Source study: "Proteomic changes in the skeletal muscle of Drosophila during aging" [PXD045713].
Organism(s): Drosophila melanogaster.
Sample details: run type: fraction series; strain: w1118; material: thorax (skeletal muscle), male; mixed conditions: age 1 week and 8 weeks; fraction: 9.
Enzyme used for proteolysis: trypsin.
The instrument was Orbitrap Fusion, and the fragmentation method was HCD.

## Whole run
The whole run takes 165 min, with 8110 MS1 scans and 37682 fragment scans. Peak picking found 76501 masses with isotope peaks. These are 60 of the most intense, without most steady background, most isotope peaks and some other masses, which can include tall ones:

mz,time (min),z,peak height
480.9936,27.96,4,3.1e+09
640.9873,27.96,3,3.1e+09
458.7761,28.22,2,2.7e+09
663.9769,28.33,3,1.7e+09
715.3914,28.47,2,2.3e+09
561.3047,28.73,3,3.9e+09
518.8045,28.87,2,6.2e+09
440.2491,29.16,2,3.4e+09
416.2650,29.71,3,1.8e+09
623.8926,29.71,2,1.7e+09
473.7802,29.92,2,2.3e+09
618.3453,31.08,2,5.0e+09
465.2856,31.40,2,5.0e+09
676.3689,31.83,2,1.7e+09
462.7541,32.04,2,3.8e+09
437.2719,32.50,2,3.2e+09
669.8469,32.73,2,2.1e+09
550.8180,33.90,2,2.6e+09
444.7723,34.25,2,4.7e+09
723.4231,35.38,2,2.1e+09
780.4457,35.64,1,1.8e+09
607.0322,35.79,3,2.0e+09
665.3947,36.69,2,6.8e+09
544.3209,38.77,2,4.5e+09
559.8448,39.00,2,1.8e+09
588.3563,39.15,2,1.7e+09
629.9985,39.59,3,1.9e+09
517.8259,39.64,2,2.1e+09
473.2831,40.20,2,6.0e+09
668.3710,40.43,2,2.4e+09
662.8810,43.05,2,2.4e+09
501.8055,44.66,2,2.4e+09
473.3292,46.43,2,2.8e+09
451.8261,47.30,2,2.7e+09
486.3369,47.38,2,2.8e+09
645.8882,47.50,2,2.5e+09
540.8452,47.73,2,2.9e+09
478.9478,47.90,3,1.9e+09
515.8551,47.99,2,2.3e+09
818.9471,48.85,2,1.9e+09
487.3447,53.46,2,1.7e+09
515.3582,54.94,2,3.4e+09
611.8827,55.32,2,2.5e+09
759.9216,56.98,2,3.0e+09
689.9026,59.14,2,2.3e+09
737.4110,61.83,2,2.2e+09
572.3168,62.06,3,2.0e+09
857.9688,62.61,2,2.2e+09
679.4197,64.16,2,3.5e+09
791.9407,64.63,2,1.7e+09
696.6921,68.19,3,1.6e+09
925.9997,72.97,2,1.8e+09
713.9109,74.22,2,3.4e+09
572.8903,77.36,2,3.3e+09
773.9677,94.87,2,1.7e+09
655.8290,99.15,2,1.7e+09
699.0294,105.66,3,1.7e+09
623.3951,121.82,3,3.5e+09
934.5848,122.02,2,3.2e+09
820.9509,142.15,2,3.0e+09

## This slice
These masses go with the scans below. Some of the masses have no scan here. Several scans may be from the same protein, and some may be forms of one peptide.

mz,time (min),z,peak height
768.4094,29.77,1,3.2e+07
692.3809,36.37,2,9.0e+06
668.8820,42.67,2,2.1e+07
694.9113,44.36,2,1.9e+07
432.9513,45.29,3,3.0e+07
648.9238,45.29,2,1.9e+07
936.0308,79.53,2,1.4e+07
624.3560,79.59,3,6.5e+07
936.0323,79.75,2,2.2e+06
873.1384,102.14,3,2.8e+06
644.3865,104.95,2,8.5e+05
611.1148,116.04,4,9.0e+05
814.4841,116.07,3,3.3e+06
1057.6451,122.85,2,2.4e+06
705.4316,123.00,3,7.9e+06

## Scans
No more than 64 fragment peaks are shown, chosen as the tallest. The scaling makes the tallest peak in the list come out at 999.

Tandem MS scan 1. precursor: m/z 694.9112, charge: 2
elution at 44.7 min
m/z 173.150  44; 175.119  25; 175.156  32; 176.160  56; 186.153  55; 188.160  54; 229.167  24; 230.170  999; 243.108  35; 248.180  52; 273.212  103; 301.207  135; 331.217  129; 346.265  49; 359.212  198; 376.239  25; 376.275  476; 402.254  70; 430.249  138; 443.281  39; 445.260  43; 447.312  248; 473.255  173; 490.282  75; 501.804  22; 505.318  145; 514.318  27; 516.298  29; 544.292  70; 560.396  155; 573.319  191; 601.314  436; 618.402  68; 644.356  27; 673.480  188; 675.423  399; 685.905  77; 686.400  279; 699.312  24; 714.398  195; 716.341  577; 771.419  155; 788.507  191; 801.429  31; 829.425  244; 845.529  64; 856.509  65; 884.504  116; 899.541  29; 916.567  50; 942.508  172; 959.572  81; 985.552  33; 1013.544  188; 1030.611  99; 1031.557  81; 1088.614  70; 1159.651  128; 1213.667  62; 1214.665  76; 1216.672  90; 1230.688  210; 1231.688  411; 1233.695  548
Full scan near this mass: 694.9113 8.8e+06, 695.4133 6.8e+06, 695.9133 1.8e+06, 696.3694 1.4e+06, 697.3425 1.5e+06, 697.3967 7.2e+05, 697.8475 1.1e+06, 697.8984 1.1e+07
Assigned peaks: 376.275 y1 +K[+229.1629], 505.318 y2 +E, 618.402 y3 +L, 675.423 y4 +G, 788.507 y5 +I, 916.567 y6 +Q, 1030.611 y7 +N, 359.212 b1 +[+229.1629]-E, 473.255 b2 +N, 601.314 b3 +Q, 714.398 b4 +I, 771.419 b5 +G, 884.504 b6 +L, 1013.544 b7 +E, 899.541 y6-NH3, 331.217 a1, 445.260 a2, 573.319 a3, 856.509 a6, 985.552 a7, 685.905 prec-H2O++, 686.400 prec-NH3++, 230.170 cleaved tag
Rank 1: [+229.1629]-ENQIGLEK[+229.1629]
Confidence: 0.99
Protein: GH01188p (Dmel\CG5886, Q9VBL3)

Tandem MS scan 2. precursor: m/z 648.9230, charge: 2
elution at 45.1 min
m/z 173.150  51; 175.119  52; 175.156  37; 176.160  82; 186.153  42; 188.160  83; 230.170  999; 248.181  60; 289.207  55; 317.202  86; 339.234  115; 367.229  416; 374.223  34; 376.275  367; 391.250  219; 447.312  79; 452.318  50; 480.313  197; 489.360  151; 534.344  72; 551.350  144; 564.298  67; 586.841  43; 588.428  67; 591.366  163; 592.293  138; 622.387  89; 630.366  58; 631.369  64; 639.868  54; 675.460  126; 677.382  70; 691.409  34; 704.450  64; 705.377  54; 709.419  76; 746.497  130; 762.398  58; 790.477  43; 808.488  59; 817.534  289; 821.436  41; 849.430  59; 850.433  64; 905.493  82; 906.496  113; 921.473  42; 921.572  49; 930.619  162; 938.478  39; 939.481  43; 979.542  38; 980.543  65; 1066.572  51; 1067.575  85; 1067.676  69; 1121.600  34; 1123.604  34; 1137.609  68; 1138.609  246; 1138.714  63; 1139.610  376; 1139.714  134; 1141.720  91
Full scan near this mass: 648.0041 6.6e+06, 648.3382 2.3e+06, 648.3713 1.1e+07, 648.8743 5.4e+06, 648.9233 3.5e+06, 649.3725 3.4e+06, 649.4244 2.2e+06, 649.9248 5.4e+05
Assigned peaks: 376.275 y1 +K[+229.1629], 489.360 y2 +L, 588.428 y3 +V, 675.460 y4 +S, 746.497 y5 +A, 817.534 y6 +A, 930.619 y7 +I, 367.229 b1 +[+229.1629]-H, 480.313 b2 +I, 551.350 b3 +A, 622.387 b4 +A, 709.419 b5 +S, 808.488 b6 +V, 921.572 b7 +L, 691.409 b5-H2O, 790.477 b6-H2O, 339.234 a1, 452.318 a2, 230.170 cleaved tag
Rank 1: [+229.1629]-HIAASVLK[+229.1629]
Confidence: 0.99
Protein: Coenzyme Q8 (Coq8, Q9VYI6)

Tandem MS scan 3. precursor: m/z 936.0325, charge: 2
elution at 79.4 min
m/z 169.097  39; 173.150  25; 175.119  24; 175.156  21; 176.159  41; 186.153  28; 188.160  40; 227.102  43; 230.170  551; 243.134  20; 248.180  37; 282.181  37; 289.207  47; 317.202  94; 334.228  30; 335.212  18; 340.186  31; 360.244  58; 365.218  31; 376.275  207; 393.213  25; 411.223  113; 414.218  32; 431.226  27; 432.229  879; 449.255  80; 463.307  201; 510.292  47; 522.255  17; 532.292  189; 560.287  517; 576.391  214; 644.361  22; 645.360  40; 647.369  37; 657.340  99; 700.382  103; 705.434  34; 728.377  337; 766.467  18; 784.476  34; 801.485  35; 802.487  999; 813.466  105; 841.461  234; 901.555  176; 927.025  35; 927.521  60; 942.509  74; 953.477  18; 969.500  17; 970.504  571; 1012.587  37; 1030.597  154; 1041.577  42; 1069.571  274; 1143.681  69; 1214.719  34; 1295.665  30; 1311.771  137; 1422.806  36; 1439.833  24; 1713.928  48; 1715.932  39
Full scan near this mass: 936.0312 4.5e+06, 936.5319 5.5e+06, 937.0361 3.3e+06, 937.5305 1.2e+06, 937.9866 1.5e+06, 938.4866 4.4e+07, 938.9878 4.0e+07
Assigned peaks: 376.275 y1 +K[+229.1629], 463.307 y2 +S, 576.391 y3 +L, 705.434 y4 +E, 802.487 y5 +P, 901.555 y6 +V, 1030.597 y7 +E, 1143.681 y8 +I, 1214.719 y9 +A, 1311.771 y10 +P, 1439.833 y11 +Q, 317.202 b1 +[+229.1629]-S, 432.229 b2 +D, 560.287 b3 +Q, 657.340 b4 +P, 728.377 b5 +A, 841.461 b6 +I, 970.504 b7 +E, 1069.571 b8 +V, 1295.665 b10 +PE, 784.476 y5-H2O, 1012.587 y7-H2O, 1422.806 y11-NH3, 414.218 b2-H2O, 953.477 b7-NH3, 289.207 a1, 532.292 a3, 700.382 a5, 813.466 a6, 942.509 a7, 1041.577 a8, 927.025 prec-H2O++, 927.521 prec-NH3++, 169.097 internal PA, 227.102 internal PE, 243.134 internal IE, 282.181 internal PAI, 340.186 internal PEL, 411.223 internal PAIE, 510.292 internal PAIEV, 230.170 cleaved tag
Rank 1: [+229.1629]-SDQPAIEVPELSK[+229.1629]
Confidence: 0.99
Protein: Coenzyme Q8 (Coq8, Q9VYI6)

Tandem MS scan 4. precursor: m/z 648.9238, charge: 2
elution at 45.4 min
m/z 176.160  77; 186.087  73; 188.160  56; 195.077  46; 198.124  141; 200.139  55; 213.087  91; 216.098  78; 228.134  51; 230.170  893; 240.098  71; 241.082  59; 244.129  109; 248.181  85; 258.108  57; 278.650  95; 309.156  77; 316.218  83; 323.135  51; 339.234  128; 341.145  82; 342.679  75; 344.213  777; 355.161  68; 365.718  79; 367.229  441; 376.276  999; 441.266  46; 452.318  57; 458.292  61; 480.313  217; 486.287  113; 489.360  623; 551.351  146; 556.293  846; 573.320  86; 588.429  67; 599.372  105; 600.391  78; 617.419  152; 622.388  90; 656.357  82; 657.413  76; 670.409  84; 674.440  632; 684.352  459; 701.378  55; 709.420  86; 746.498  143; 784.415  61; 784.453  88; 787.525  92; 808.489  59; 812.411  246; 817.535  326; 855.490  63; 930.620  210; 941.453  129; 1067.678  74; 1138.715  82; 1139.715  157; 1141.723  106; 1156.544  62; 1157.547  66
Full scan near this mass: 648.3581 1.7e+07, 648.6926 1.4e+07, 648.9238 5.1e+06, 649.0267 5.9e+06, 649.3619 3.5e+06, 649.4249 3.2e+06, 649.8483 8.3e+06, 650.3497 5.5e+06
The same precursor as scan 2 and at about the same time. Shared peaks include that scan's b5, b6, y1, y2, y3, y5, y6 and y7.
Assigned peaks: 376.276 y1 +K[+229.1629], 489.360 y2 +L, 588.429 y3 +V, 746.498 y5 +AS, 817.535 y6 +A, 930.620 y7 +I, 367.229 b1 +[+229.1629]-H, 480.313 b2 +I, 551.351 b3 +A, 622.388 b4 +A, 709.420 b5 +S, 808.489 b6 +V, 339.234 a1, 452.318 a2, 230.170 cleaved tag
Rank 1: [+229.1629]-HIAASVLK[+229.1629]
Confidence: 0.99
Protein: Coenzyme Q8 (Coq8, Q9VYI6)

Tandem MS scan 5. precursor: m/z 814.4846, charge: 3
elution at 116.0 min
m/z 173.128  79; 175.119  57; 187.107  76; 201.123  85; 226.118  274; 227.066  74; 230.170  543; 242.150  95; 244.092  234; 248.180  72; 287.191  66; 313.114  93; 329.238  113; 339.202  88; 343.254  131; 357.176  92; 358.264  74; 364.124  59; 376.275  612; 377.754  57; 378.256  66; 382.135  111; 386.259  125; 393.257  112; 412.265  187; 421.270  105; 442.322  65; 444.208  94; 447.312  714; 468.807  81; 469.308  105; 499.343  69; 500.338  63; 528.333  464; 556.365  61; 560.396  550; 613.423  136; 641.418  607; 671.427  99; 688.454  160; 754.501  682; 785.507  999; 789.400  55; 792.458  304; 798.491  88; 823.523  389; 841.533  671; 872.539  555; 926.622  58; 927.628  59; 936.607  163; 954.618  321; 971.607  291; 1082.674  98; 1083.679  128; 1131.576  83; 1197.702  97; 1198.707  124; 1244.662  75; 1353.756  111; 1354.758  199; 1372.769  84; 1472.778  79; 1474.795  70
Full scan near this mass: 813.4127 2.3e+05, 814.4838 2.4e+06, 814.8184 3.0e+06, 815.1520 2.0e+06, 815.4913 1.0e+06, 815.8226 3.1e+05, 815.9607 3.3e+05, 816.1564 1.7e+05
Assigned peaks: 376.275 y1 +K[+229.1629], 447.312 y2 +A, 560.396 y3 +L, 688.454 y4 +Q, 785.507 y5 +P, 393.257 y5++, 872.539 y6 +S, 971.607 y7 +V, 343.254 b1 +[+229.1629]-I, 528.333 b3 +GQ, 641.418 b4 +I, 754.501 b5 +L, 841.533 b6 +S, 954.618 b7 +I, 1082.674 b8 +Q, 1197.702 b9 +D, 358.264 y1-H2O, 671.427 y4-NH3, 823.523 b6-H2O, 936.607 b7-H2O, 1353.756 b11-H2O, 500.338 a3, 613.423 a4, 926.622 a7, 173.128 internal LS-CO, 187.107 internal SV, 201.123 internal LS, 226.118 internal PQ, 242.150 internal QI, 244.092 internal QD, 339.202 internal PQL, 357.176 internal IQD, 444.208 internal SIQD, 230.170 cleaved tag, 927.628 a7 isotope, 1083.679 b8 isotope, 1198.707 b9 isotope
Rank 1: [+229.1629]-IGQILSIQDSSVVSPQLAK[+229.1629]
Confidence: 0.99
Protein: Coenzyme Q8 (Coq8, Q9VYI6)

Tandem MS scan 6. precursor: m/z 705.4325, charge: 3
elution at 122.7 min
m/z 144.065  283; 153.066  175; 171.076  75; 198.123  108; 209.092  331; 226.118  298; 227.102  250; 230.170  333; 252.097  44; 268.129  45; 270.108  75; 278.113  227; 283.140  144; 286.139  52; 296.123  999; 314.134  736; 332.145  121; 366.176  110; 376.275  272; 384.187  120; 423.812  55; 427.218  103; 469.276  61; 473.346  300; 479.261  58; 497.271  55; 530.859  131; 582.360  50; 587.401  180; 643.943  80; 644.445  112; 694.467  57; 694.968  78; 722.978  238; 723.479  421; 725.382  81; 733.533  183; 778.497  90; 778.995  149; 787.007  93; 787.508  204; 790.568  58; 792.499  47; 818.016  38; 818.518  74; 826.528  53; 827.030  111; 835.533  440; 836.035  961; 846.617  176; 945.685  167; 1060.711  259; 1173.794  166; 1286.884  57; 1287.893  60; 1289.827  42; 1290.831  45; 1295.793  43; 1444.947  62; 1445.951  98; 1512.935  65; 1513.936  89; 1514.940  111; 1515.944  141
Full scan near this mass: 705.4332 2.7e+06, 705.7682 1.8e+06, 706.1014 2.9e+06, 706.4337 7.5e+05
Assigned peaks: 376.275 y1 +K[+229.1629], 733.533 y2 +K[+229.1629], 846.617 y3 +L, 423.812 y3++, 945.685 y4 +V, 473.346 y4++, 1060.711 y5 +D, 530.859 y5++, 1173.794 y6 +L, 587.401 y6++, 1286.884 y7 +L, 643.943 y7++, 694.467 y8++ +T, 1444.947 y9 +G, 722.978 y9++, 787.007 y10++ +Q, 835.533 y11++ +P, 144.065 b1 +[+42.0106]-T, 332.145 b3 +TS, 778.497 y10-NH3++, 826.528 y11-H2O++, 227.102 b2-H2O, 314.134 b3-H2O, 427.218 b4-H2O, 198.123 internal PQ-CO, 226.118 internal PQ, 283.140 internal PQG, 384.187 internal PQGT, 497.271 internal PQGTL, 230.170 cleaved tag, 644.445 y7++ isotope, 694.968 y8++ isotope, 778.995 y10-NH3++ isotope, 1287.893 y7 isotope, 1445.951 y9 isotope
Rank 1: [+42.0106]-TTSIPQGTLLDVLK[+229.1629]K[+229.1629]
Confidence: 0.99
Protein: Tropomyosin-1, isoforms 9A/A/B (Tm1, P06754)

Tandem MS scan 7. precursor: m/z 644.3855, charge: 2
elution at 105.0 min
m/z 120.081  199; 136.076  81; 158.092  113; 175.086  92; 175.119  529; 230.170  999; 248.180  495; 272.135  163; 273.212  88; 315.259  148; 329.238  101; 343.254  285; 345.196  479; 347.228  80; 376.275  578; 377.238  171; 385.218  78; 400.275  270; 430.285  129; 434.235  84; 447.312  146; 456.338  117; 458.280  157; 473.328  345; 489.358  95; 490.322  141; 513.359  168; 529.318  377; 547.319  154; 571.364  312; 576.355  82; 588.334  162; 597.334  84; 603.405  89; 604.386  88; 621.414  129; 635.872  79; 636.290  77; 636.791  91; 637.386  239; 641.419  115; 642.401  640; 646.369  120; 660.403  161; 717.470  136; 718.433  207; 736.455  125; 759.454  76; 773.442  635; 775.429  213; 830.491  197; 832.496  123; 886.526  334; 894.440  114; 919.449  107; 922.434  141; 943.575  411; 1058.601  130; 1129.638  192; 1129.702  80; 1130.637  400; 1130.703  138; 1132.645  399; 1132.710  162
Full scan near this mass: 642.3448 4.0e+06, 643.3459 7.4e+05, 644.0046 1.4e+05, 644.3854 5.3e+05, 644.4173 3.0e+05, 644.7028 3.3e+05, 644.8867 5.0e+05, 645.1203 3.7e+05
Assigned peaks: 175.119 y1 +R, 646.369 y5, 759.454 y6 +I, 830.491 y7 +A, 943.575 y8 +I, 345.196 b1 +[+229.1629]-D, 458.280 b2 +I, 529.318 b3 +A, 642.401 b4 +I, 773.442 b5 +M, 886.526 b6 +L, 158.092 y1-NH3, 272.135 y2-NH3, 385.218 y3-NH3, 430.285 a2, 635.872 prec-NH3++, 230.170 cleaved tag
Rank 1: [+229.1629]-DIAIMLLNR
Confidence: 0.99
Protein: DNA topoisomerase 3-beta (Top3beta, O96651)

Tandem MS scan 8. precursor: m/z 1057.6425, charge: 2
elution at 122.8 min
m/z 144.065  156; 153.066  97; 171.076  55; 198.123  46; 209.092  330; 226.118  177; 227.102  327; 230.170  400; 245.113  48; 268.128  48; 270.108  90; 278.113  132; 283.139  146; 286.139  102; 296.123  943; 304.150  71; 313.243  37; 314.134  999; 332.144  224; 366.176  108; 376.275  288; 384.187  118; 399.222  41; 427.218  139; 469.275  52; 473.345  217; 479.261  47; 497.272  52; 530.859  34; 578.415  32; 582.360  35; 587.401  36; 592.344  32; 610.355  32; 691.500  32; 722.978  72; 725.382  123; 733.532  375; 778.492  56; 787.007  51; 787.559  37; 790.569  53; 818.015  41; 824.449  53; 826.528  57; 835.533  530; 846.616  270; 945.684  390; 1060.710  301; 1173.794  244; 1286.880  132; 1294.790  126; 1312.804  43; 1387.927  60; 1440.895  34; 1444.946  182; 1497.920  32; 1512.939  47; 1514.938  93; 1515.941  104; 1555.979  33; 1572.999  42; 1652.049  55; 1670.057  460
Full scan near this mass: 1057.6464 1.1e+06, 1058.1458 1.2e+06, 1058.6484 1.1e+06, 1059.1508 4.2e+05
Same neutral mass as scan 6, at another charge and at about the same time. Shared peaks include that scan's y4, y5, y6, y7, y9, y9++, y10++ and y11++.
Assigned peaks: 376.275 y1 +K[+229.1629], 733.532 y2 +K[+229.1629], 846.616 y3 +L, 945.684 y4 +V, 1060.710 y5 +D, 1173.794 y6 +L, 1286.880 y7 +L, 1387.927 y8 +T, 1444.946 y9 +G, 722.978 y9++, 1572.999 y10 +Q, 787.007 y10++, 1670.057 y11 +P, 835.533 y11++, 144.065 b1 +[+42.0106]-T, 245.113 b2 +T, 332.144 b3 +S, 1555.979 y10-NH3, 778.492 y10-NH3++, 1652.049 y11-H2O, 826.528 y11-H2O++, 227.102 b2-H2O, 314.134 b3-H2O, 427.218 b4-H2O, 304.150 a3, 198.123 internal PQ-CO, 226.118 internal PQ, 283.139 internal PQG, 384.187 internal PQGT, 399.222 internal TSIP, 497.272 internal PQGTL, 610.355 internal PQGTLL, 230.170 cleaved tag
Rank 1: [+42.0106]-TTSIPQGTLLDVLK[+229.1629]K[+229.1629]
Confidence: 0.99
Protein: Tropomyosin-1, isoforms 9A/A/B (Tm1, P06754)

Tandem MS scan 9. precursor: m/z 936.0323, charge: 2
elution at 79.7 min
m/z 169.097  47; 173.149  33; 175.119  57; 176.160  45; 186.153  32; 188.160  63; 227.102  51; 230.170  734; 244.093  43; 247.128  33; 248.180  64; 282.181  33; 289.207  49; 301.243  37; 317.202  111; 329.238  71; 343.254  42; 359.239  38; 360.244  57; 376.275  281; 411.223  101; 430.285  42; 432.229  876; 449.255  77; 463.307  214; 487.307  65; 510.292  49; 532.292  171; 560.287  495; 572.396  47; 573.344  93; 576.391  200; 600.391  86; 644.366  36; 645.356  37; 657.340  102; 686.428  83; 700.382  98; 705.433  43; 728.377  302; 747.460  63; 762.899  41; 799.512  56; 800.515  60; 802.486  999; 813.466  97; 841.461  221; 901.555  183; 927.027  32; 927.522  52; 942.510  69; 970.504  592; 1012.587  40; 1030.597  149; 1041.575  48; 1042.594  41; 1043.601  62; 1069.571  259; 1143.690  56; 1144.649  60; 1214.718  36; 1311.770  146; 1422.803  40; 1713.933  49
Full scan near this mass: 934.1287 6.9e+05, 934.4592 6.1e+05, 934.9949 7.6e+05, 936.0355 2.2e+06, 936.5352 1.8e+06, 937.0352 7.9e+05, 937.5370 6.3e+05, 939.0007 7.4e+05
The same precursor as scan 3 and at about the same time. The peaks in common include scan 3's y3, y4, y5, y6, y7, y8, y9 and y10.
Assigned peaks: 376.275 y1 +K[+229.1629], 463.307 y2 +S, 576.391 y3 +L, 705.433 y4 +E, 802.486 y5 +P, 901.555 y6 +V, 1030.597 y7 +E, 1143.690 y8 +I, 1214.718 y9 +A, 1311.770 y10 +P, 317.202 b1 +[+229.1629]-S, 432.229 b2 +D, 560.287 b3 +Q, 657.340 b4 +P, 728.377 b5 +A, 841.461 b6 +I, 970.504 b7 +E, 1069.571 b8 +V, 1012.587 y7-H2O, 1422.803 y11-NH3, 289.207 a1, 532.292 a3, 700.382 a5, 813.466 a6, 942.510 a7, 1041.575 a8, 927.027 prec-H2O++, 927.522 prec-NH3++, 169.097 internal PA, 227.102 internal PE, 244.093 internal DQ, 282.181 internal PAI, 411.223 internal PAIE, 510.292 internal PAIEV, 230.170 cleaved tag
Rank 1: [+229.1629]-SDQPAIEVPELSK[+229.1629]
Confidence: 0.99
Protein: Coenzyme Q8 (Coq8, Q9VYI6)

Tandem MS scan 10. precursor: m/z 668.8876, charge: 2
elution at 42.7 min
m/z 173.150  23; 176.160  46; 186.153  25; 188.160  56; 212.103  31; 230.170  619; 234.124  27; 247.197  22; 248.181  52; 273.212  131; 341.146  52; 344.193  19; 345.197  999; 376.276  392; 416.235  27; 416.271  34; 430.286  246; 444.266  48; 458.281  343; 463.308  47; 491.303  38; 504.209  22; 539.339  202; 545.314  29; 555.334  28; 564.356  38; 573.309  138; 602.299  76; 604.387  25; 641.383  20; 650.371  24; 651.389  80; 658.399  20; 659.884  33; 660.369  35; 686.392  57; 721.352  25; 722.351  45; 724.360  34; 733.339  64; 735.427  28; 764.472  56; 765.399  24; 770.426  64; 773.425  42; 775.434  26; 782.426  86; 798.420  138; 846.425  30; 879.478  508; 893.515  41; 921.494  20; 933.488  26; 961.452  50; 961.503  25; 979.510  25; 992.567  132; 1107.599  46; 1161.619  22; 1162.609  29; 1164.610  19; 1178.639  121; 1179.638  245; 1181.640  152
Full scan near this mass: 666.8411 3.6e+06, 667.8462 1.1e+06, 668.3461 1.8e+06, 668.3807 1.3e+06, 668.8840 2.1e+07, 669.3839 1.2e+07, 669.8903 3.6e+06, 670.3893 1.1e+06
Assigned peaks: 376.276 y1 +K[+229.1629], 463.308 y2 +S, 564.356 y3 +T, 651.389 y4 +S, 764.472 y5 +L, 893.515 y6 +E, 345.197 b1 +[+229.1629]-D, 444.266 b2 +V, 573.309 b3 +E, 686.392 b4 +L, 773.425 b5 +S, 961.503 b7 +TS, 416.271 a2, 545.314 a3, 658.399 a4, 659.884 prec-H2O++, 230.170 cleaved tag
Rank 1: [+229.1629]-DVELSTSK[+229.1629]
Confidence: 0.99
Protein: Serine/threonine-protein kinase RIO1 (RIOK1, Q9VTL5)

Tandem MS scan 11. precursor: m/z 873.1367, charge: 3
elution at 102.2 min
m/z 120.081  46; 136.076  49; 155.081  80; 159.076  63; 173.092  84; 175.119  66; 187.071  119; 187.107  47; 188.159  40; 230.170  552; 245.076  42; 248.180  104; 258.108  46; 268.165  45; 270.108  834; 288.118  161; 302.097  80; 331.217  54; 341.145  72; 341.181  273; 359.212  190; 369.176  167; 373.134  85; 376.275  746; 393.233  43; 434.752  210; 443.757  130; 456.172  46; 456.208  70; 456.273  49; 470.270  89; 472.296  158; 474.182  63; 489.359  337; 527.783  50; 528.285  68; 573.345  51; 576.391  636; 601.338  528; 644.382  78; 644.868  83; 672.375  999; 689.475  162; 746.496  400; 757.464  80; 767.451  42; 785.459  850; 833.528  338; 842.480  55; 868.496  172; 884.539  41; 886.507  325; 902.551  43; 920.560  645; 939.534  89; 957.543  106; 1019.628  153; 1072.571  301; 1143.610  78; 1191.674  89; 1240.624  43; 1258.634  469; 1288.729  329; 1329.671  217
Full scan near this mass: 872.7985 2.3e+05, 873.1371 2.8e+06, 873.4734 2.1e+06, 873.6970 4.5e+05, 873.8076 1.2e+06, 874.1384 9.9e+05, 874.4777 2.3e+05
Assigned peaks: 376.275 y1 +K[+229.1629], 489.359 y2 +L, 576.391 y3 +S, 689.475 y4 +L, 746.496 y5 +G, 833.528 y6 +S, 920.560 y7 +S, 1019.628 y8 +V, 1191.674 y10 +GD, 1288.729 y11 +P, 644.868 y11++, 359.212 b1 +[+229.1629]-E, 472.296 b2 +L, 601.338 b3 +E, 672.375 b4 +A, 785.459 b5 +L, 886.507 b6 +T, 957.543 b7 +A, 1072.571 b8 +D, 1143.610 b9 +A, 1258.634 b10 +D, 1329.671 b11 +A, 902.551 y7-H2O, 767.451 b5-H2O, 868.496 b6-H2O, 939.534 b7-H2O, 1240.624 b10-H2O, 331.217 a1, 573.345 a3, 644.382 a4, 757.464 a5, 155.081 internal PG, 159.076 internal AD-CO, 173.092 internal TA, 187.071 internal AD, 187.107 internal VS, 258.108 internal ADA, 270.108 internal PGD, 288.118 internal TAD, 302.097 internal DAD, 341.145 internal DAPG, 369.176 internal PGDV, 373.134 internal ADAD, 456.208 internal PGDVS, 230.170 cleaved tag
Rank 1: [+229.1629]-ELEALTADADAPGDVSSGLSLK[+229.1629]
Confidence: 0.99
Protein: CCR4-NOT transcription complex subunit 10 (Not10, Q9V3G6)

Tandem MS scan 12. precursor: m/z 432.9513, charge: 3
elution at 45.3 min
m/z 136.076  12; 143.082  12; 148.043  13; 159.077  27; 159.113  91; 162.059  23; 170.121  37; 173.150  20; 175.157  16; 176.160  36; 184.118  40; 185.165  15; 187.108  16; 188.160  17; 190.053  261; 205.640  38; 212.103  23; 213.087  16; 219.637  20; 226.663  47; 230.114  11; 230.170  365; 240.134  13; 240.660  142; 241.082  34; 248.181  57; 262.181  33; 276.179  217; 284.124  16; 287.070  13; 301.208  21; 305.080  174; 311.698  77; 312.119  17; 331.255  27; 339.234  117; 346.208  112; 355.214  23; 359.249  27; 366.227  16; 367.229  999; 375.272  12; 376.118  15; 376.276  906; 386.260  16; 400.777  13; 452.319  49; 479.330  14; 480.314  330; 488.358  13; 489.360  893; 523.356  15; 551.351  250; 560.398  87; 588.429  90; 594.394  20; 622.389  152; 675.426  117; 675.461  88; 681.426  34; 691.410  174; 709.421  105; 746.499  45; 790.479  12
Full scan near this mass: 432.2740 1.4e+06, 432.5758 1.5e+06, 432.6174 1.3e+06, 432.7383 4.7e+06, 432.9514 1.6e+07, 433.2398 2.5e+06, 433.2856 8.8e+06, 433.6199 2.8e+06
Same neutral mass as scan 2, in a different charge state and at about the same time. Recurring here: that scan's b3, b4, b5, y1, y2, y3, y4 and y5.
Assigned peaks: 376.276 y1 +K[+229.1629], 489.360 y2 +L, 588.429 y3 +V, 675.461 y4 +S, 746.499 y5 +A, 367.229 b1 +[+229.1629]-H, 184.118 b1++, 480.314 b2 +I, 240.660 b2++, 551.351 b3 +A, 276.179 b3++, 622.389 b4 +A, 311.698 b4++, 709.421 b5 +S, 355.214 b5++, 359.249 y1-NH3, 691.410 b5-H2O, 346.208 b5-H2O++, 790.479 b6-H2O, 339.234 a1, 452.319 a2, 523.356 a3, 594.394 a4, 681.426 a5, 143.082 internal AA, 159.077 internal AS, 159.113 internal SV-CO, 187.108 internal SV, 212.103 internal AAS-H2O, 230.114 internal AAS, 230.170 cleaved tag
Rank 1: [+229.1629]-HIAASVLK[+229.1629]
Confidence: 0.99
Protein: Coenzyme Q8 (Coq8, Q9VYI6)

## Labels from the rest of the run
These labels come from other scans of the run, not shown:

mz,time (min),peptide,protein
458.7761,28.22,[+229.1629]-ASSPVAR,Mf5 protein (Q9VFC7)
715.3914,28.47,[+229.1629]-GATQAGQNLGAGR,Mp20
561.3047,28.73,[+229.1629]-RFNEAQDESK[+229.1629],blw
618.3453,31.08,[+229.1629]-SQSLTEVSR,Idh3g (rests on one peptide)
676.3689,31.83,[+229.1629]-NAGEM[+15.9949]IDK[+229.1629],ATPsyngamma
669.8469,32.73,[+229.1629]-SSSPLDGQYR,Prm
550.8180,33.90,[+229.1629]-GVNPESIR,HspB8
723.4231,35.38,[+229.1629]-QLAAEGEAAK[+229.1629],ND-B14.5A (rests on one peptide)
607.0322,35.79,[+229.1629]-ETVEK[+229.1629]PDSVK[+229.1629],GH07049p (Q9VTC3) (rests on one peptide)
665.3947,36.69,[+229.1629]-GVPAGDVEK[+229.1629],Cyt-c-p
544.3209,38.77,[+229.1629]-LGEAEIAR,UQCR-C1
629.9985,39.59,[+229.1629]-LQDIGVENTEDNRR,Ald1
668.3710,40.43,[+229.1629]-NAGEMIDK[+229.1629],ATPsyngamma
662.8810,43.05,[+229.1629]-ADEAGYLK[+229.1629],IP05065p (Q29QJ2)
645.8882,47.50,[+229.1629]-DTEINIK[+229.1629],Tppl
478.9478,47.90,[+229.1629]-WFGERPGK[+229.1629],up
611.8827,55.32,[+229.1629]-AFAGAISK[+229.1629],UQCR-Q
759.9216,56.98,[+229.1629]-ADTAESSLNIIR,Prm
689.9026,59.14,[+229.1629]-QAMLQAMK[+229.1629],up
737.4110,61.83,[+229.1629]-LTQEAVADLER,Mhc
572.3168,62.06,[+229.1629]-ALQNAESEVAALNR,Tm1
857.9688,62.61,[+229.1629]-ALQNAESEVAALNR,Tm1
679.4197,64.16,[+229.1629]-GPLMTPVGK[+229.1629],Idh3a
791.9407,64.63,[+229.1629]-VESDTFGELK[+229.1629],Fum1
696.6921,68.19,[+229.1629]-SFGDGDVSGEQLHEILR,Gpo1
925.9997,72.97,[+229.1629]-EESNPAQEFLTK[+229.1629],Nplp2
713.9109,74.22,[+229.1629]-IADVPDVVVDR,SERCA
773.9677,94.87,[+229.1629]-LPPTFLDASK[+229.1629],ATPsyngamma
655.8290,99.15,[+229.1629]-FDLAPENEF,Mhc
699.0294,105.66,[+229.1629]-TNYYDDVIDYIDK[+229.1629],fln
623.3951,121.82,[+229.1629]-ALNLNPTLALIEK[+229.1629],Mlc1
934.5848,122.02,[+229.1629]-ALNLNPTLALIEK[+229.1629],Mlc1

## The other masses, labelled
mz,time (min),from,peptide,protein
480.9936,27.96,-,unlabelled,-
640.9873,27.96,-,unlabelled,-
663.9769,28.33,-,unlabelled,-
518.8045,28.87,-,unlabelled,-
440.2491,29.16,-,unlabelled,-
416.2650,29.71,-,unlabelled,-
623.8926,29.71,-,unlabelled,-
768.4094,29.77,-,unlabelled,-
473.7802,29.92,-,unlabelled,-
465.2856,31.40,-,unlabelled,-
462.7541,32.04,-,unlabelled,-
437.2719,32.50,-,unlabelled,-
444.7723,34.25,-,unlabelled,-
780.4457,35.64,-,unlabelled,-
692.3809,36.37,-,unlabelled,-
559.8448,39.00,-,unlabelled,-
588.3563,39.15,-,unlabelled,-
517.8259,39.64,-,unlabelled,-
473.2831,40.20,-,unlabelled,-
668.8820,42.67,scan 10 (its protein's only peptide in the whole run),[+229.1629]-DVELSTSK[+229.1629],RIOK1 (rests on one peptide)
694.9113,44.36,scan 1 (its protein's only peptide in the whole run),[+229.1629]-ENQIGLEK[+229.1629],GH01188p (Q9VBL3) (rests on one peptide)
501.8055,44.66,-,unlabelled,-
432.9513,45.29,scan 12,[+229.1629]-HIAASVLK[+229.1629],Coq8
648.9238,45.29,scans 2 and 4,[+229.1629]-HIAASVLK[+229.1629],Coq8
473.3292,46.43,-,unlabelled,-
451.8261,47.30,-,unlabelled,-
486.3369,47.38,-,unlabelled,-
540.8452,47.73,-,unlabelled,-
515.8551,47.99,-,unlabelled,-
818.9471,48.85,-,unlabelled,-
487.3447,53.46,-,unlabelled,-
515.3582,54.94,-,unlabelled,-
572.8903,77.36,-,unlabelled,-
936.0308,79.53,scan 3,[+229.1629]-SDQPAIEVPELSK[+229.1629],Coq8
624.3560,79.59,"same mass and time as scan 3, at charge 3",[+229.1629]-SDQPAIEVPELSK[+229.1629],Coq8
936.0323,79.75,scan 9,[+229.1629]-SDQPAIEVPELSK[+229.1629],Coq8
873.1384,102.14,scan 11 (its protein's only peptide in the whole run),[+229.1629]-ELEALTADADAPGDVSSGLSLK[+229.1629],Not10 (rests on one peptide)
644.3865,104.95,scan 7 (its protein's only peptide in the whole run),[+229.1629]-DIAIMLLNR,Top3beta (rests on one peptide)
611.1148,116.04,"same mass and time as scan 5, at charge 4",[+229.1629]-IGQILSIQDSSVVSPQLAK[+229.1629],Coq8
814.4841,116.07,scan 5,[+229.1629]-IGQILSIQDSSVVSPQLAK[+229.1629],Coq8
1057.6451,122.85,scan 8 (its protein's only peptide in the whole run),[+42.0106]-TTSIPQGTLLDVLK[+229.1629]K[+229.1629],Tm1 (rests on one peptide)
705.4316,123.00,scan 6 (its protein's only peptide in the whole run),[+42.0106]-TTSIPQGTLLDVLK[+229.1629]K[+229.1629],Tm1 (rests on one peptide)
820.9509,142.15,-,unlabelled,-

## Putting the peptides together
- Scans 2, 3, 4, 5, 9 and 12: 3 peptides of Coenzyme Q8 (Coq8, Q9VYI6). These scans cover residues 210-222, 295-313 and 484-491 of its 661 residues.